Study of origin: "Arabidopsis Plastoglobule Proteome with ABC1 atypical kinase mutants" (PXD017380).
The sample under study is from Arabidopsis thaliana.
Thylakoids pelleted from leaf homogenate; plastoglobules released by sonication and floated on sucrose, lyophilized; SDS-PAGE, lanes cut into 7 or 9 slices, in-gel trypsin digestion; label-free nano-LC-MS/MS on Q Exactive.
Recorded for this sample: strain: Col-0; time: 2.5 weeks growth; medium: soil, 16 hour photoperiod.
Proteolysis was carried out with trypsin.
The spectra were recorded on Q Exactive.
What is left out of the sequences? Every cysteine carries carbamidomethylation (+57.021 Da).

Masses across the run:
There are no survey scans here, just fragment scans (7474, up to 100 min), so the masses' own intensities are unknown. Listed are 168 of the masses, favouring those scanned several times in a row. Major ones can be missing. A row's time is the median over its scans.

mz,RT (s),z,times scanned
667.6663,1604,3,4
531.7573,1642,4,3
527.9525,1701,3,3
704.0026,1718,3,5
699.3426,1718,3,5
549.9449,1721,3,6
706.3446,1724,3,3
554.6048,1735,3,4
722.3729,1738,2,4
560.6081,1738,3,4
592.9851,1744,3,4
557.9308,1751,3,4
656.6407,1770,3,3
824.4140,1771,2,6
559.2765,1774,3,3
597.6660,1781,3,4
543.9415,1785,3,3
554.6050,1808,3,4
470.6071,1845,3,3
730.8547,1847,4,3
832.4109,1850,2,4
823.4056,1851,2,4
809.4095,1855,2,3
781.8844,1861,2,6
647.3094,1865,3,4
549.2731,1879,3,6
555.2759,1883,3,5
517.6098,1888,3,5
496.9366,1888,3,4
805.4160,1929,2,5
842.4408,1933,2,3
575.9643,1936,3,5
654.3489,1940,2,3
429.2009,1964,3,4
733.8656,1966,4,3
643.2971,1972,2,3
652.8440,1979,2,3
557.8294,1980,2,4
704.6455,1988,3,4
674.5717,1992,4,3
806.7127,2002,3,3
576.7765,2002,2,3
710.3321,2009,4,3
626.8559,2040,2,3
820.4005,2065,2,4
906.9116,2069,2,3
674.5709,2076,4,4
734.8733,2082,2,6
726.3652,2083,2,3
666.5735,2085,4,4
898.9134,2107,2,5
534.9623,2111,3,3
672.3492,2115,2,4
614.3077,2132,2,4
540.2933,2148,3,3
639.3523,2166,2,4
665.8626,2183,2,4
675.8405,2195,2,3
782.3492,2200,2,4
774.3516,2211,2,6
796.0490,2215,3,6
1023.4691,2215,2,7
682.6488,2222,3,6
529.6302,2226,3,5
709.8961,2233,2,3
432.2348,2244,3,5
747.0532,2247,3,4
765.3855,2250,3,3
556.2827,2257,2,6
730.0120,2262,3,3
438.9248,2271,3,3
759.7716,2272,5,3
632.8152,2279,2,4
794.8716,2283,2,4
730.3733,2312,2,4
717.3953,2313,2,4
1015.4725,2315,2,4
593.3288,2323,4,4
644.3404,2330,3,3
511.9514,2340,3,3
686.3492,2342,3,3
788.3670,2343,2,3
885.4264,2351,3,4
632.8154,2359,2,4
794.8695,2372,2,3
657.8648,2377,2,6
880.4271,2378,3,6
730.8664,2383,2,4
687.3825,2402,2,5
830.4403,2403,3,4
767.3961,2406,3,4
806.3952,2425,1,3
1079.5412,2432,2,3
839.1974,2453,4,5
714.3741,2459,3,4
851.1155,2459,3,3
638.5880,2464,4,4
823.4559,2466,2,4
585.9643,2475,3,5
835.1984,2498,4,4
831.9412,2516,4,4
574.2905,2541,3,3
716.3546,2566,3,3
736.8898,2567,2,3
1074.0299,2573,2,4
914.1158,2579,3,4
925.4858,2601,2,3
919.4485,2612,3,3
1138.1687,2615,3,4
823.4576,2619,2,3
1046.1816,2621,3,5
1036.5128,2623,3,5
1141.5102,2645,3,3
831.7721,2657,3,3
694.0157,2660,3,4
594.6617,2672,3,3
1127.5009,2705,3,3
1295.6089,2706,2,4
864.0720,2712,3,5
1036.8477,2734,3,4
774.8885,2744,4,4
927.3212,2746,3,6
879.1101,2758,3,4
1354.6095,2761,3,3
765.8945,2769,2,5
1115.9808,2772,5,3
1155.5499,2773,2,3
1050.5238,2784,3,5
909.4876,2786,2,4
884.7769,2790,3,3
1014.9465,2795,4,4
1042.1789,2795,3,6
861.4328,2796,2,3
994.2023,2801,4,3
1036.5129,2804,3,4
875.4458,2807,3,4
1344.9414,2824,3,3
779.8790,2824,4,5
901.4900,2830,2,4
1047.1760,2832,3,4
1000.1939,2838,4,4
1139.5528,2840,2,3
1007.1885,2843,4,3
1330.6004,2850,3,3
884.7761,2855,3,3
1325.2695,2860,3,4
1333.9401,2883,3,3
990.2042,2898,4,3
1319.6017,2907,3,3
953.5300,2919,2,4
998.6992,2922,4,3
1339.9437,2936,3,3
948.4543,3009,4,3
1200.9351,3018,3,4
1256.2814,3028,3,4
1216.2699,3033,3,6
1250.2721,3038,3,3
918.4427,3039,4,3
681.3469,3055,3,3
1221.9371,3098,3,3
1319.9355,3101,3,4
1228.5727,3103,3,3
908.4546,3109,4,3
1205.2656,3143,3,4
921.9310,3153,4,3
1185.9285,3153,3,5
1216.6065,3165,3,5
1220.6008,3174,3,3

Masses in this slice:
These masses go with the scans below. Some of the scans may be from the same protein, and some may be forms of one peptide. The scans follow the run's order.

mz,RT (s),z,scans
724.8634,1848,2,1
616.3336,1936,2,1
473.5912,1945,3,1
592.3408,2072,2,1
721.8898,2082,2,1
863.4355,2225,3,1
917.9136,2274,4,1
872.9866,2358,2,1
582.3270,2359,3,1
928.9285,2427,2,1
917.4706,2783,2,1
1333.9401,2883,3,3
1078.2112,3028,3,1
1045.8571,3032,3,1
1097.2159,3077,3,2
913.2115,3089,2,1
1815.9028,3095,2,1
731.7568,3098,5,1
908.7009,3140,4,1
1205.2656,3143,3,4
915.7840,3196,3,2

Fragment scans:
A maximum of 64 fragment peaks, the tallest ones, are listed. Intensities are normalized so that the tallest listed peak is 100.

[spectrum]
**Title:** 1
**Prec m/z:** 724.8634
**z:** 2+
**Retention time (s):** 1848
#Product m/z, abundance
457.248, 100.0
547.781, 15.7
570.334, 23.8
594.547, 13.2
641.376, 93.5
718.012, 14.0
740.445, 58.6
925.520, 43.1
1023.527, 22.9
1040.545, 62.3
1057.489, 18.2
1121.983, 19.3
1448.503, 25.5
First choice: STGYDNAVALPAGGR
Certainty: 0.90
From: Oxygen-evolving enhancer protein 1-1, chloroplastic (PSBO1, P23321) (or a close relative)
What each peak is: [(457.248, "y5"), (570.334, "y6"), (641.376, "y7"), (740.445, "y8"), (925.520, "y10"), (1023.527, "y11-NH3"), (1040.545, "y11")]

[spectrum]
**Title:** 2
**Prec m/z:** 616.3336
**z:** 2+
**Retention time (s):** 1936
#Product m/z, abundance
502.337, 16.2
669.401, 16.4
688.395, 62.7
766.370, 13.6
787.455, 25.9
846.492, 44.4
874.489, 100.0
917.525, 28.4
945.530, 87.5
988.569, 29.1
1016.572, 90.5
First choice: NTAASVGEIT(+27.99)LK
Certainty: 0.35
From: Oxygen-evolving enhancer protein 1-1, chloroplastic (PSBO1, P23321) (or a close relative), if the peptide is right
What each peak is: [(688.395, "y6"), (787.455, "y7"), (874.489, "y8"), (945.530, "y9"), (1016.572, "y10")]

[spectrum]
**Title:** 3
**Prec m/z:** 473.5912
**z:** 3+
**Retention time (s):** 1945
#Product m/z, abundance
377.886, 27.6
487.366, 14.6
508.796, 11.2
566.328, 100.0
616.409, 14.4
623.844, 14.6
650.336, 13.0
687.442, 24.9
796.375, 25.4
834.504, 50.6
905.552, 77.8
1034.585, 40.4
First choice: ATDPEAFAELKVK
Certainty: 0.99
From: Chlorophyll a-b binding protein 2, chloroplastic (LHCB1.1, P0CJ48) (or a close relative)
What each peak is: [(377.886, "y10+++"), (487.366, "y4"), (508.796, "y9-H2O++"), (566.328, "y10++"), (616.409, "y5"), (623.844, "y11++"), (687.442, "y6"), (834.504, "y7"), (905.552, "y8"), (1034.585, "y9")]

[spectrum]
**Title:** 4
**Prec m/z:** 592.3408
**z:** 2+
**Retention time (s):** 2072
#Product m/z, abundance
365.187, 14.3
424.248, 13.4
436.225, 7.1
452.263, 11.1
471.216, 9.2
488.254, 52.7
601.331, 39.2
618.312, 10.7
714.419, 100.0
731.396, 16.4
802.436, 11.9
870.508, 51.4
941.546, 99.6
First choice: EIAGVIIPSER
Certainty: 0.99
From: Ribosomal RNA small subunit methyltransferase G (At2g45990, A0A178W200)
What each peak is: [(488.254, "y4"), (601.331, "y5"), (714.419, "y6"), (870.508, "y8"), (941.546, "y9")]

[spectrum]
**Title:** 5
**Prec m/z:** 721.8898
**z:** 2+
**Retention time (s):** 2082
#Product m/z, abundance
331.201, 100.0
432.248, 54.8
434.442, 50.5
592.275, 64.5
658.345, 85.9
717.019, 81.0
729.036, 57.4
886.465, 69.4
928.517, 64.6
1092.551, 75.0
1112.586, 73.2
First choice: SADGLLHVAFTPSK
Certainty: 0.60
From: Uroporphyrinogen-III synthase, chloroplastic (UROS, O48721), if the peptide is right
What each peak is: [(331.201, "y3"), (432.248, "y4"), (886.465, "y8"), (1112.586, "b11")]

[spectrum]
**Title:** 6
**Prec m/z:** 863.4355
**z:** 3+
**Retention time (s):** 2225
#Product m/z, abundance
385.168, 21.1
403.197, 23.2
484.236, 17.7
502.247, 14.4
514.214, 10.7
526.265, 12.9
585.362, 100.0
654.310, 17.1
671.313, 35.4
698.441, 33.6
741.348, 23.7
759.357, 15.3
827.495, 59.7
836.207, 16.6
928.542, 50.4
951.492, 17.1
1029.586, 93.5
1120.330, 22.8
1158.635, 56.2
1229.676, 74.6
First choice: ATTEVGEAPATTTEAETTELPEIVK
Certainty: 0.90
From: Protein CURVATURE THYLAKOID 1B, chloroplastic (CURT1B, Q8LCA1)
What each peak is: [(385.168, "b4-H2O"), (484.236, "b5-H2O"), (502.247, "b5"), (585.362, "y5"), (698.441, "y6"), (741.348, "b8-H2O"), (759.357, "b8"), (827.495, "y7"), (928.542, "y8"), (1029.586, "y9"), (1158.635, "y10"), (1229.676, "y11")]

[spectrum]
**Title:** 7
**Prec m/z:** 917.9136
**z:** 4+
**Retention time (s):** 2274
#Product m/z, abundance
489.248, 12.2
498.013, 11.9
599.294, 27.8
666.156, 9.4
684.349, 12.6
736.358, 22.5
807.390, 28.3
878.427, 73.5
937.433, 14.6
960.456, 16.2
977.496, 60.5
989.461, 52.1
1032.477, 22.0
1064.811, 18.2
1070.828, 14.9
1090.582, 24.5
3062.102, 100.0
First choice: ETTENESANEGYRFGQEEETYNIVAAHGYFGR
Certainty: 0.60
From: Photosystem II protein D1 (psbA, P83755), if the peptide is right
What each peak is: [(489.248, "y9++"), (599.294, "y5"), (684.349, "y12++"), (736.358, "y6"), (807.390, "y7"), (878.427, "y8"), (977.496, "y9"), (1090.582, "y10")]

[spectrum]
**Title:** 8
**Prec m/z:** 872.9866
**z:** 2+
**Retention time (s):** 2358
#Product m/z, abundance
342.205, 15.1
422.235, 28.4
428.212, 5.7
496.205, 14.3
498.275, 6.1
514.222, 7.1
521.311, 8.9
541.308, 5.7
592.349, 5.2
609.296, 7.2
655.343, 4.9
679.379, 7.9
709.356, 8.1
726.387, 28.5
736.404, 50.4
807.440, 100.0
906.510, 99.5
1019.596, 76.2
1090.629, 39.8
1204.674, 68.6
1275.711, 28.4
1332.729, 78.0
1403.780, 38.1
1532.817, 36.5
First choice: VIEAGANALVAGSAVFGAK
Certainty: 0.99
From: Ribulose-5-phosphate-3-epimerase, chloroplastic (RPE, Q9SAU2)
What each peak is: [(342.205, "b3"), (521.311, "y5"), (592.349, "y6"), (655.343, "b7"), (679.379, "y7"), (709.356, "b8-NH3"), (726.387, "b8"), (736.404, "y8"), (807.440, "y9"), (906.510, "y10"), (1019.596, "y11"), (1090.629, "y12"), (1204.674, "y13"), (1275.711, "y14"), (1332.729, "y15"), (1403.780, "y16"), (1532.817, "y17")]

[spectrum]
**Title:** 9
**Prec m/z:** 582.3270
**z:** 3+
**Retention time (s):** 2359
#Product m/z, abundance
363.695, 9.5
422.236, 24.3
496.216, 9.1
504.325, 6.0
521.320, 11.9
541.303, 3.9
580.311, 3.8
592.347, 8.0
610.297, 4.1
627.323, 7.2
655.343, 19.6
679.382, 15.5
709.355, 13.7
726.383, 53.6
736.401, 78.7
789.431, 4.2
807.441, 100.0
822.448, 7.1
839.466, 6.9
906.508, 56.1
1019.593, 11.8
The same neutral mass as scan 8, in a different charge state and at about the same time. The peaks in common include scan 8's b7, b8, y6, y7, y8, y9, y10 and y11.
First choice: VIEAGANALVAGSAVFGAK
Certainty: 0.99
From: Ribulose-5-phosphate-3-epimerase, chloroplastic (RPE, Q9SAU2)
What each peak is: [(422.236, "y4"), (541.303, "b6"), (592.347, "y6"), (655.343, "b7"), (679.382, "y7"), (709.355, "b8-NH3"), (726.383, "b8"), (736.401, "y8"), (789.431, "y9-H2O"), (807.441, "y9"), (822.448, "b9-NH3"), (839.466, "b9"), (906.508, "y10"), (1019.593, "y11")]

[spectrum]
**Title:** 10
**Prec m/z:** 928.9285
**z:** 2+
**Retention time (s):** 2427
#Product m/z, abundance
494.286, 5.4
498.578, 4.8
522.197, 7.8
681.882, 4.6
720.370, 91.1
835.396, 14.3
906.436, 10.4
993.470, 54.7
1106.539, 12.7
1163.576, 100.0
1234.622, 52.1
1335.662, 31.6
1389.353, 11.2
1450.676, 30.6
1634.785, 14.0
First choice: YGWDTAGLSADPETFAR
Certainty: 0.99
From: Chlorophyll a-b binding protein 2, chloroplastic (LHCB1.1, P0CJ48) (or a close relative)
What each peak is: [(522.197, "b4"), (720.370, "y6"), (835.396, "y7"), (906.436, "y8"), (993.470, "y9"), (1106.539, "y10"), (1163.576, "y11"), (1234.622, "y12"), (1335.662, "y13"), (1450.676, "y14")]

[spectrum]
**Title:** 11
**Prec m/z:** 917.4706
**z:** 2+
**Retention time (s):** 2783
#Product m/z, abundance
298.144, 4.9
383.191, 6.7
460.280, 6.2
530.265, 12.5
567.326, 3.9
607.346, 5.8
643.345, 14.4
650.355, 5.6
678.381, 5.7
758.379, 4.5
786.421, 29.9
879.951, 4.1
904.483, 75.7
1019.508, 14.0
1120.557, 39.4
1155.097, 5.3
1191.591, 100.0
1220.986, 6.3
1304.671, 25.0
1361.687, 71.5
First choice: FDPLGLATDPEAFAELK
Certainty: 0.99
From: Chlorophyll a-b binding protein 2, chloroplastic (LHCB1.1, P0CJ48) (or a close relative)
What each peak is: [(383.191, "internal DPLG"), (460.280, "y4"), (530.265, "b5"), (607.346, "y5"), (643.345, "b6"), (678.381, "y6"), (786.421, "y15++"), (904.483, "y8"), (1019.508, "y9"), (1120.557, "y10"), (1191.591, "y11"), (1304.671, "y12"), (1361.687, "y13")]

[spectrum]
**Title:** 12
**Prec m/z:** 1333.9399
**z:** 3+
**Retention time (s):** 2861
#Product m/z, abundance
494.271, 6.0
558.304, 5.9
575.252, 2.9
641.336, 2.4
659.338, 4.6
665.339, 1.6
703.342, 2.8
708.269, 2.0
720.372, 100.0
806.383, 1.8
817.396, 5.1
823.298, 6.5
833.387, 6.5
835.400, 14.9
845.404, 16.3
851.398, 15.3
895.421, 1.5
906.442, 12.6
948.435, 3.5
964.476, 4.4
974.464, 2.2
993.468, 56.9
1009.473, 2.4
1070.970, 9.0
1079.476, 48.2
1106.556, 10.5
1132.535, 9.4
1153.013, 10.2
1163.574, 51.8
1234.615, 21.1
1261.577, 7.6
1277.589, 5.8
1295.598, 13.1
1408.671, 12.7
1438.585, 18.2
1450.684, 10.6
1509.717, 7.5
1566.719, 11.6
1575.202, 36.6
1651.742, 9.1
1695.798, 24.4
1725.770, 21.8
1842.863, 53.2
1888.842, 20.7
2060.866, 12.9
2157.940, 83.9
Against scan 10, the neutral mass is about 2142.96 Da heavier. Shared peaks include that scan's y6, y7, y8, y9, y10, y11, y12 and y14.
First choice: YLGPFSGEPPSYLTGEFPGDYGW(+31.99)DTAGLSADPETFAR
Certainty: 0.90
From: a variant or close relative of Chlorophyll a-b binding protein 2, chloroplastic (LHCB1.1, P0CJ48)
What each peak is: [(494.271, "y4"), (659.338, "y13-H2O++"), (665.339, "b6"), (703.342, "y6-NH3"), (708.269, "internal PGDYGW(+31.99)"), (720.372, "y6"), (817.396, "y7-H2O"), (833.387, "b8-H2O"), (835.400, "y7"), (851.398, "b8"), (906.442, "y8"), (948.435, "b9"), (993.468, "y9"), (1070.970, "y20-NH3++"), (1079.476, "y20++"), (1106.556, "y10"), (1132.535, "b11"), (1153.013, "y21++"), (1163.574, "y11"), (1234.615, "y12"), (1277.589, "b12-H2O"), (1295.598, "b12"), (1408.671, "b13"), (1450.684, "y14"), (1509.717, "b14"), (1575.202, "y29++"), (1651.742, "y15-NH3"), (1695.798, "b16"), (1725.770, "y16"), (1842.863, "b17"), (1888.842, "y17"), (2060.866, "y19"), (2157.940, "y20")]

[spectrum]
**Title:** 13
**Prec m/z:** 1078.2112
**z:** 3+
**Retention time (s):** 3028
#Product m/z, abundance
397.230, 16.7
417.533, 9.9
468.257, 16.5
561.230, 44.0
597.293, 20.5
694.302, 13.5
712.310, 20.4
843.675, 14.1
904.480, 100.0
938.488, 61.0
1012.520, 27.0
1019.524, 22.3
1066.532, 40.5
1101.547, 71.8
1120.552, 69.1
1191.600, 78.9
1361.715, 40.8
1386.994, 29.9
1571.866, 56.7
Compared with scan 11, this peptide measures about 1398.69 Da heavier. Shared peaks include scan 11's y8, y9, y10, y11 and y13.
First choice: PLGEAEDLLYPGGSFDPLGLATDPEAFAELK
Certainty: 0.90
From: Chlorophyll a-b binding protein 2, chloroplastic (LHCB1.1, P0CJ48) (or a close relative)
What each peak is: [(561.230, "internal PGGSFD"), (597.293, "b6"), (694.302, "b7-H2O"), (712.310, "b7"), (904.480, "y8"), (938.488, "b9"), (1019.524, "y9"), (1066.532, "y21++"), (1101.547, "b10"), (1120.552, "y10"), (1191.600, "y11"), (1361.715, "y13")]

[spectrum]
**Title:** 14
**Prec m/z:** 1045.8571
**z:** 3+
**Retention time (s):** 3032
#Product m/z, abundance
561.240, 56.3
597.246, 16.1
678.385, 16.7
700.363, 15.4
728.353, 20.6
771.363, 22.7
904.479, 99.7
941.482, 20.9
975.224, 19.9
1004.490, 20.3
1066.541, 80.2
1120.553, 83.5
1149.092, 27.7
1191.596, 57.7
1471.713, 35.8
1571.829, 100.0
Compared with scan 13, this peptide measures about 97.06 Da lighter. Recurring here: that scan's y8, y10, y11 and y21++. Moved by the same mass: scan 13's b10 to 1004.490 (b9 here).
First choice: LGEAEDLLYPGGSFDPLGLATDPEAFAELK
Certainty: 0.60
From: Chlorophyll a-b binding protein 2, chloroplastic (LHCB1.1, P0CJ48) (or a close relative), if the peptide is right
What each peak is: [(597.246, "b6-H2O"), (678.385, "y6"), (728.353, "b7"), (904.479, "y8"), (1004.490, "b9"), (1066.541, "y21++"), (1120.553, "y10"), (1191.596, "y11"), (1571.829, "y15")]

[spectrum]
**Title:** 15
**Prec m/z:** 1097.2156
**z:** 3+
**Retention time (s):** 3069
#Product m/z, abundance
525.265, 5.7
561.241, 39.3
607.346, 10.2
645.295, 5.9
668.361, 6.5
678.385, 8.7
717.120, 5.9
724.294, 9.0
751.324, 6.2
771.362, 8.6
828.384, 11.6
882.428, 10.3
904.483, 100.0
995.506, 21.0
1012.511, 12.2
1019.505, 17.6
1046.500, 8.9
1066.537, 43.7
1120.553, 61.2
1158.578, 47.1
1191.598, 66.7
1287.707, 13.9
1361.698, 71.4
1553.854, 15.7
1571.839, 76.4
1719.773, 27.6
Compared with scan 13, the neutral mass is about 57.01 Da heavier. Recurring here: that scan's y8, y9, y10, y11, y13 and y21++. Moved by the same mass: scan 13's b9 to 995.506 (b10 here), b10 to 1158.578 (b11 here).
First choice: GPLGEAEDLLYPGGSFDPLGLATDPEAFAELK
Certainty: 0.90
From: Chlorophyll a-b binding protein 2, chloroplastic (LHCB1.1, P0CJ48) (or a close relative)
What each peak is: [(525.265, "b6"), (607.346, "y5"), (645.295, "internal PEAFAE"), (678.385, "y6"), (751.324, "b8-H2O"), (882.428, "b9"), (904.483, "y8"), (995.506, "b10"), (1019.505, "y9"), (1066.537, "y21++"), (1120.553, "y10"), (1158.578, "b11"), (1191.598, "y11"), (1361.698, "y13"), (1571.839, "y15")]

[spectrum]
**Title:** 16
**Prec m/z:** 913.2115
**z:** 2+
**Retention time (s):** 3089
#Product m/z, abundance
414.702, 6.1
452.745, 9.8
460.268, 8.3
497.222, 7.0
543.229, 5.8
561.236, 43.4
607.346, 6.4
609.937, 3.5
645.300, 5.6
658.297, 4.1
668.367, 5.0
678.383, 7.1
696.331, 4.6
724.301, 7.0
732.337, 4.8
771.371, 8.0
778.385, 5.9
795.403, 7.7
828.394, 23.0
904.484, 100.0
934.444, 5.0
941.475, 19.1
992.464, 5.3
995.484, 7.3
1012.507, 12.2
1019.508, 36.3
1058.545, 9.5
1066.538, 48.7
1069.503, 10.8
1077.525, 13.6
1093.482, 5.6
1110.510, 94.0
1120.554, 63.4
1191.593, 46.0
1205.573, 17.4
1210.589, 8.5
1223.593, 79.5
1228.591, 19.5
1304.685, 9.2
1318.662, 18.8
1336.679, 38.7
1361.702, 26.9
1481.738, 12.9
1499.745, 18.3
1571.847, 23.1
First choice: no peptide assigned

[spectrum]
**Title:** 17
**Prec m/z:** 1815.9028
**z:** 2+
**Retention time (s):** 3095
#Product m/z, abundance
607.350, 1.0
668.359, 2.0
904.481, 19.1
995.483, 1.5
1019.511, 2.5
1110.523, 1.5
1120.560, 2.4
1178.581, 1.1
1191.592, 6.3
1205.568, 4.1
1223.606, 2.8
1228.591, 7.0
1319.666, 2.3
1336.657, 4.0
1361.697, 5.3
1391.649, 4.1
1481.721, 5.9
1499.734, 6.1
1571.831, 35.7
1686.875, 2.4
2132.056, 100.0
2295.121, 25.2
Compared with scan 15, the neutral mass is about 341.17 Da heavier. Recurring here: scan 15's y5, y8, y9, y10, y11, y13 and y15. Shifted by that mass: scan 15's b9 to 1223.606 (b13 here), b10 to 1336.657 (b14 here), b11 to 1499.734 (b15 here).
First choice: VAGNGPLGEAEDLLYPGGSFDPLGLATDPEAFAELK
Certainty: 0.90
From: Chlorophyll a-b binding protein 2, chloroplastic (LHCB1.1, P0CJ48) (or a close relative)
What each peak is: [(607.350, "y5"), (904.481, "y8"), (995.483, "b11"), (1019.511, "y9"), (1110.523, "b12"), (1120.560, "y10"), (1191.592, "y11"), (1205.568, "b13-H2O"), (1223.606, "b13"), (1319.666, "b14-NH3"), (1336.657, "b14"), (1361.697, "y13"), (1481.721, "b15-H2O"), (1499.734, "b15"), (1571.831, "y15"), (1686.875, "y16"), (2132.056, "y21"), (2295.121, "y22")]

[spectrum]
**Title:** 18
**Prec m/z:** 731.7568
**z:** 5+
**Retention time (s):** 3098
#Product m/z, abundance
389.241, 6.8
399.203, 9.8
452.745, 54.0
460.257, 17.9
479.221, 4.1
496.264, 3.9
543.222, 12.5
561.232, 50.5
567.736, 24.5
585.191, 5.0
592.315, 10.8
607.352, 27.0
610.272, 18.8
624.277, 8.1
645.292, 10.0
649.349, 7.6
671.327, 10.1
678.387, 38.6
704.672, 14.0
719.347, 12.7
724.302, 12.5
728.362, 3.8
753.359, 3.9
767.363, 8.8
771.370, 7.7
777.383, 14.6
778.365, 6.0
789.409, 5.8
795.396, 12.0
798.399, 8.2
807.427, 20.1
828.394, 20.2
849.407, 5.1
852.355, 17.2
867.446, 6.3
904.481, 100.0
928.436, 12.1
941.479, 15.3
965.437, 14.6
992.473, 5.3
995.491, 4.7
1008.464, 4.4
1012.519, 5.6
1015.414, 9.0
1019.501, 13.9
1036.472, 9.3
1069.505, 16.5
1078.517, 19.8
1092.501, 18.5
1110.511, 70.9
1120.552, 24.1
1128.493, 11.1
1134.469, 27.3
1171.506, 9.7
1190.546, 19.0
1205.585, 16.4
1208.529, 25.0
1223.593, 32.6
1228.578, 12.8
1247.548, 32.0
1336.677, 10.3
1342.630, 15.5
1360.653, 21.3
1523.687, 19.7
First choice: none found

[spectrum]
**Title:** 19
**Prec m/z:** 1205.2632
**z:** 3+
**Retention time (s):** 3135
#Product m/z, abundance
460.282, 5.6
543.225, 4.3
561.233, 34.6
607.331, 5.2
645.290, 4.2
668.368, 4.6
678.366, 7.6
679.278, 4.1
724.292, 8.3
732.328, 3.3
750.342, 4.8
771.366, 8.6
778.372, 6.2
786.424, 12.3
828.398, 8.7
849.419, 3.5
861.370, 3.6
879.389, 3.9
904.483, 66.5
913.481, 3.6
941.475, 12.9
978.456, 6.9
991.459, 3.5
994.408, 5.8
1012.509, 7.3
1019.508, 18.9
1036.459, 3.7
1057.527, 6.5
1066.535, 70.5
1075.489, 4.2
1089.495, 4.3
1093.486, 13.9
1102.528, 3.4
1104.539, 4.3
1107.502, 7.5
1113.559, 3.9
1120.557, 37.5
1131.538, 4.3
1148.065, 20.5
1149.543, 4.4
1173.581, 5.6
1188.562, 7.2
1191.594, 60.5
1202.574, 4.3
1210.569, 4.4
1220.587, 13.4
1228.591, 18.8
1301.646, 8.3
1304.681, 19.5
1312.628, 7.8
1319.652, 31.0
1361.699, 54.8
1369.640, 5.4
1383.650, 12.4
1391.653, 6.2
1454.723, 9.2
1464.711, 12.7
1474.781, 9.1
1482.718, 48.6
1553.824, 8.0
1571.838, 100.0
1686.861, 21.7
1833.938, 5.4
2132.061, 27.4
First choice: VAGD(-18.01)GPLGEAEDLLYPGGSFDPLGLATDPEAFAELK
Certainty: 0.25
Alternatives: VAGDGPLGE(-18.01)AEDLLYPGGSFDPLGLATDPEAFAELK 0.05
Positional isomers that this scan does not fully resolve.
From: Chlorophyll a-b binding protein 2, chloroplastic (LHCB1.1, P0CJ48) (or a close relative), if the peptide is right
What each peak is (first sequence): [(460.282, "y4"), (561.233, "internal PGGSFD"), (645.290, "internal PEAFAE"), (778.372, "b9"), (786.424, "y15++"), (849.419, "b10"), (904.483, "y8"), (978.456, "b11"), (1019.508, "y9"), (1057.527, "y21-H2O++"), (1066.535, "y21++"), (1093.486, "b12"), (1120.557, "y10"), (1148.065, "y22++"), (1173.581, "y11-H2O"), (1188.562, "b13-H2O"), (1191.594, "y11"), (1301.646, "b14-H2O"), (1304.681, "y12"), (1319.652, "b14"), (1361.699, "y13"), (1454.723, "a15"), (1464.711, "b15-H2O"), (1474.781, "y14"), (1482.718, "b15"), (1553.824, "y15-H2O"), (1571.838, "y15"), (1686.861, "y16"), (1833.938, "y17"), (2132.061, "y21")]

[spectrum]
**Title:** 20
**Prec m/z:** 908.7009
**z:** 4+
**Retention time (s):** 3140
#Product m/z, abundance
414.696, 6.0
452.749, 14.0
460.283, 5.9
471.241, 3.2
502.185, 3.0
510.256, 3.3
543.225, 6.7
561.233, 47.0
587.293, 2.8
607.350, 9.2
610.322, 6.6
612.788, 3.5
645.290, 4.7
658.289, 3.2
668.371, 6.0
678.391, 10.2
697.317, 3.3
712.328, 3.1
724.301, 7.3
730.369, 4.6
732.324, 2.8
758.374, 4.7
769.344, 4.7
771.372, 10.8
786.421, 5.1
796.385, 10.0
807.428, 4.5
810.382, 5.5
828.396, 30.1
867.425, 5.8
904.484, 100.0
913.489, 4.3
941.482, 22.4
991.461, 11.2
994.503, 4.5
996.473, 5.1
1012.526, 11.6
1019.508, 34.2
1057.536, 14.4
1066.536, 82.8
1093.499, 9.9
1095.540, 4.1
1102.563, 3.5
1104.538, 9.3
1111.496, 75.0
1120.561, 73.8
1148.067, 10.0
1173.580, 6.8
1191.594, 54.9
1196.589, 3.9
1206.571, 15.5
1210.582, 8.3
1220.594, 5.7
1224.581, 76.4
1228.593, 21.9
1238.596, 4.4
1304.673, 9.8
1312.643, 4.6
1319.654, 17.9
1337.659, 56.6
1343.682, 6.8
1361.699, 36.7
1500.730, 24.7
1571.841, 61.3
Against scan 15, the neutral mass is about 342.15 Da heavier. Shared peaks include scan 15's y6, y8, y9, y10, y11, y13, y15 and y21++. Shifted by that mass: that scan's b6 to 867.425 (b10 here), b9 to 1224.581 (b13 here), b10 to 1337.659 (b14 here), b11 to 1500.730 (b15 here).
First choice: VAGDGPLGEAEDLLYPGGSFDPLGLATDPEAFAELK
Certainty: 0.99
From: Chlorophyll a-b binding protein 2, chloroplastic (LHCB1.1, P0CJ48) (or a close relative)
What each peak is: [(452.749, "y8++"), (460.283, "y4"), (510.256, "y9++"), (561.233, "internal PGGSFD"), (587.293, "y11-H2O++"), (607.350, "y5"), (610.322, "b7"), (645.290, "internal PEAFAE"), (678.391, "y6"), (786.421, "y15++"), (796.385, "b9"), (807.428, "y7"), (867.425, "b10"), (904.484, "y8"), (996.473, "b11"), (1019.508, "y9"), (1057.536, "y21-H2O++"), (1066.536, "y21++"), (1111.496, "b12"), (1120.561, "y10"), (1148.067, "y22++"), (1173.580, "y11-H2O"), (1191.594, "y11"), (1196.589, "a13"), (1206.571, "b13-H2O"), (1224.581, "b13"), (1304.673, "y12"), (1319.654, "b14-H2O"), (1337.659, "b14"), (1343.682, "y13-H2O"), (1361.699, "y13"), (1500.730, "b15"), (1571.841, "y15")]

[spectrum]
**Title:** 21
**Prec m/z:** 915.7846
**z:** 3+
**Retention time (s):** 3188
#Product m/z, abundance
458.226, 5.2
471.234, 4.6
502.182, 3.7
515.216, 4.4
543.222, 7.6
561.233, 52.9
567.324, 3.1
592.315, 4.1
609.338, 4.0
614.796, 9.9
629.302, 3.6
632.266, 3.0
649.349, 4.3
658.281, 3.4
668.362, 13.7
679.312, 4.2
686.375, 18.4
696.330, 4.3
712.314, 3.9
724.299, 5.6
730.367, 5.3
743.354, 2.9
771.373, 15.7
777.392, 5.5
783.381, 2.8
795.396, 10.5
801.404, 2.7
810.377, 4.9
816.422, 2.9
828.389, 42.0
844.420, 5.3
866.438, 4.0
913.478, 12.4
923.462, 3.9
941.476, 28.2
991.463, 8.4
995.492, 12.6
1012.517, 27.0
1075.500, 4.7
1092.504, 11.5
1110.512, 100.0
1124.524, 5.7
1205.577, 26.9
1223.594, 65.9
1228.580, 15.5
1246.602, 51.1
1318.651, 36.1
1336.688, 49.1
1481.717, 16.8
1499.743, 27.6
Compared with scan 17, this peptide measures about 885.46 Da lighter. Recurring here: scan 17's b11, b12, b13 and b15. Shifted by that mass: scan 17's y15 to 686.375 (y7 here), y16 to 801.404 (y8 here), y21 to 1246.602 (y13 here).
First choice: VAGNGPLGEAEDLLYPGGSFDPLGLATD
Certainty: 0.90
From: Chlorophyll a-b binding protein 2, chloroplastic (LHCB1.1, P0CJ48) (or a close relative)
What each peak is: [(458.226, "y5-H2O"), (561.233, "internal PGGSFD"), (592.315, "b7-NH3"), (609.338, "b7"), (668.362, "y7-H2O"), (686.375, "y7"), (777.392, "b9-H2O"), (795.396, "b9"), (801.404, "y8"), (866.438, "b10"), (995.492, "b11"), (1110.512, "b12"), (1205.577, "b13-H2O"), (1223.594, "b13"), (1228.580, "y13-H2O"), (1246.602, "y13"), (1336.688, "b14"), (1481.717, "b15-H2O"), (1499.743, "b15")]

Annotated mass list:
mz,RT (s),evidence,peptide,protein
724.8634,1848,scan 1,STGYDNAVALPAGGR,PSBO1 (or a close relative)
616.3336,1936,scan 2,NTAASVGEIT(+27.99)LK (only a guess),"PSBO1 (or a close relative), if the peptide is right"
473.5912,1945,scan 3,ATDPEAFAELKVK,LHCB1.1 (or a close relative)
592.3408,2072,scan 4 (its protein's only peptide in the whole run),EIAGVIIPSER,Ribosomal RNA small subunit methyltransferase G (A0A178W200) (rests on one peptide)
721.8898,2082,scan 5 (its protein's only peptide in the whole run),SADGLLHVAFTPSK (uncertain),"UROS, if the peptide is right (rests on one peptide)"
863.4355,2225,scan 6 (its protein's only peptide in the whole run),ATTEVGEAPATTTEAETTELPEIVK,CURT1B (rests on one peptide)
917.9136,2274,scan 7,ETTENESANEGYRFGQEEETYNIVAAHGYFGR (uncertain),"psbA, if the peptide is right"
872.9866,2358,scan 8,VIEAGANALVAGSAVFGAK,RPE
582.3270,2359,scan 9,VIEAGANALVAGSAVFGAK,RPE
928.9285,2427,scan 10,YGWDTAGLSADPETFAR,LHCB1.1 (or a close relative)
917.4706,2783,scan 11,FDPLGLATDPEAFAELK,LHCB1.1 (or a close relative)
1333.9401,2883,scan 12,YLGPFSGEPPSYLTGEFPGDYGW(+31.99)DTAGLSADPETFAR,a variant or close relative of LHCB1.1
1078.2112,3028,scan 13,PLGEAEDLLYPGGSFDPLGLATDPEAFAELK,LHCB1.1 (or a close relative)
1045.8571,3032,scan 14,LGEAEDLLYPGGSFDPLGLATDPEAFAELK (uncertain),"LHCB1.1 (or a close relative), if the peptide is right"
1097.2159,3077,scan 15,GPLGEAEDLLYPGGSFDPLGLATDPEAFAELK,LHCB1.1 (or a close relative)
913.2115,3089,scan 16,unknown,-
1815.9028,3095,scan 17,VAGNGPLGEAEDLLYPGGSFDPLGLATDPEAFAELK,LHCB1.1 (or a close relative)
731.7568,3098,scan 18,unknown,-
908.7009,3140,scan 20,VAGDGPLGEAEDLLYPGGSFDPLGLATDPEAFAELK,LHCB1.1 (or a close relative)
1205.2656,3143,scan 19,VAGD(-18.01)GPLGEAEDLLYPGGSFDPLGLATDPEAFAELK (only a guess),"LHCB1.1 (or a close relative), if the peptide is right"
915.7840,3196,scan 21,VAGNGPLGEAEDLLYPGGSFDPLGLATD,LHCB1.1 (or a close relative)

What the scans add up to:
- Scans 3, 10, 11, 12, 13, 15, 17, 20 and 21: 9 peptides of Chlorophyll a-b binding protein 2, chloroplastic (LHCB1.1, P0CJ48) or of its close relatives. Scans 14 and 19 may belong here too.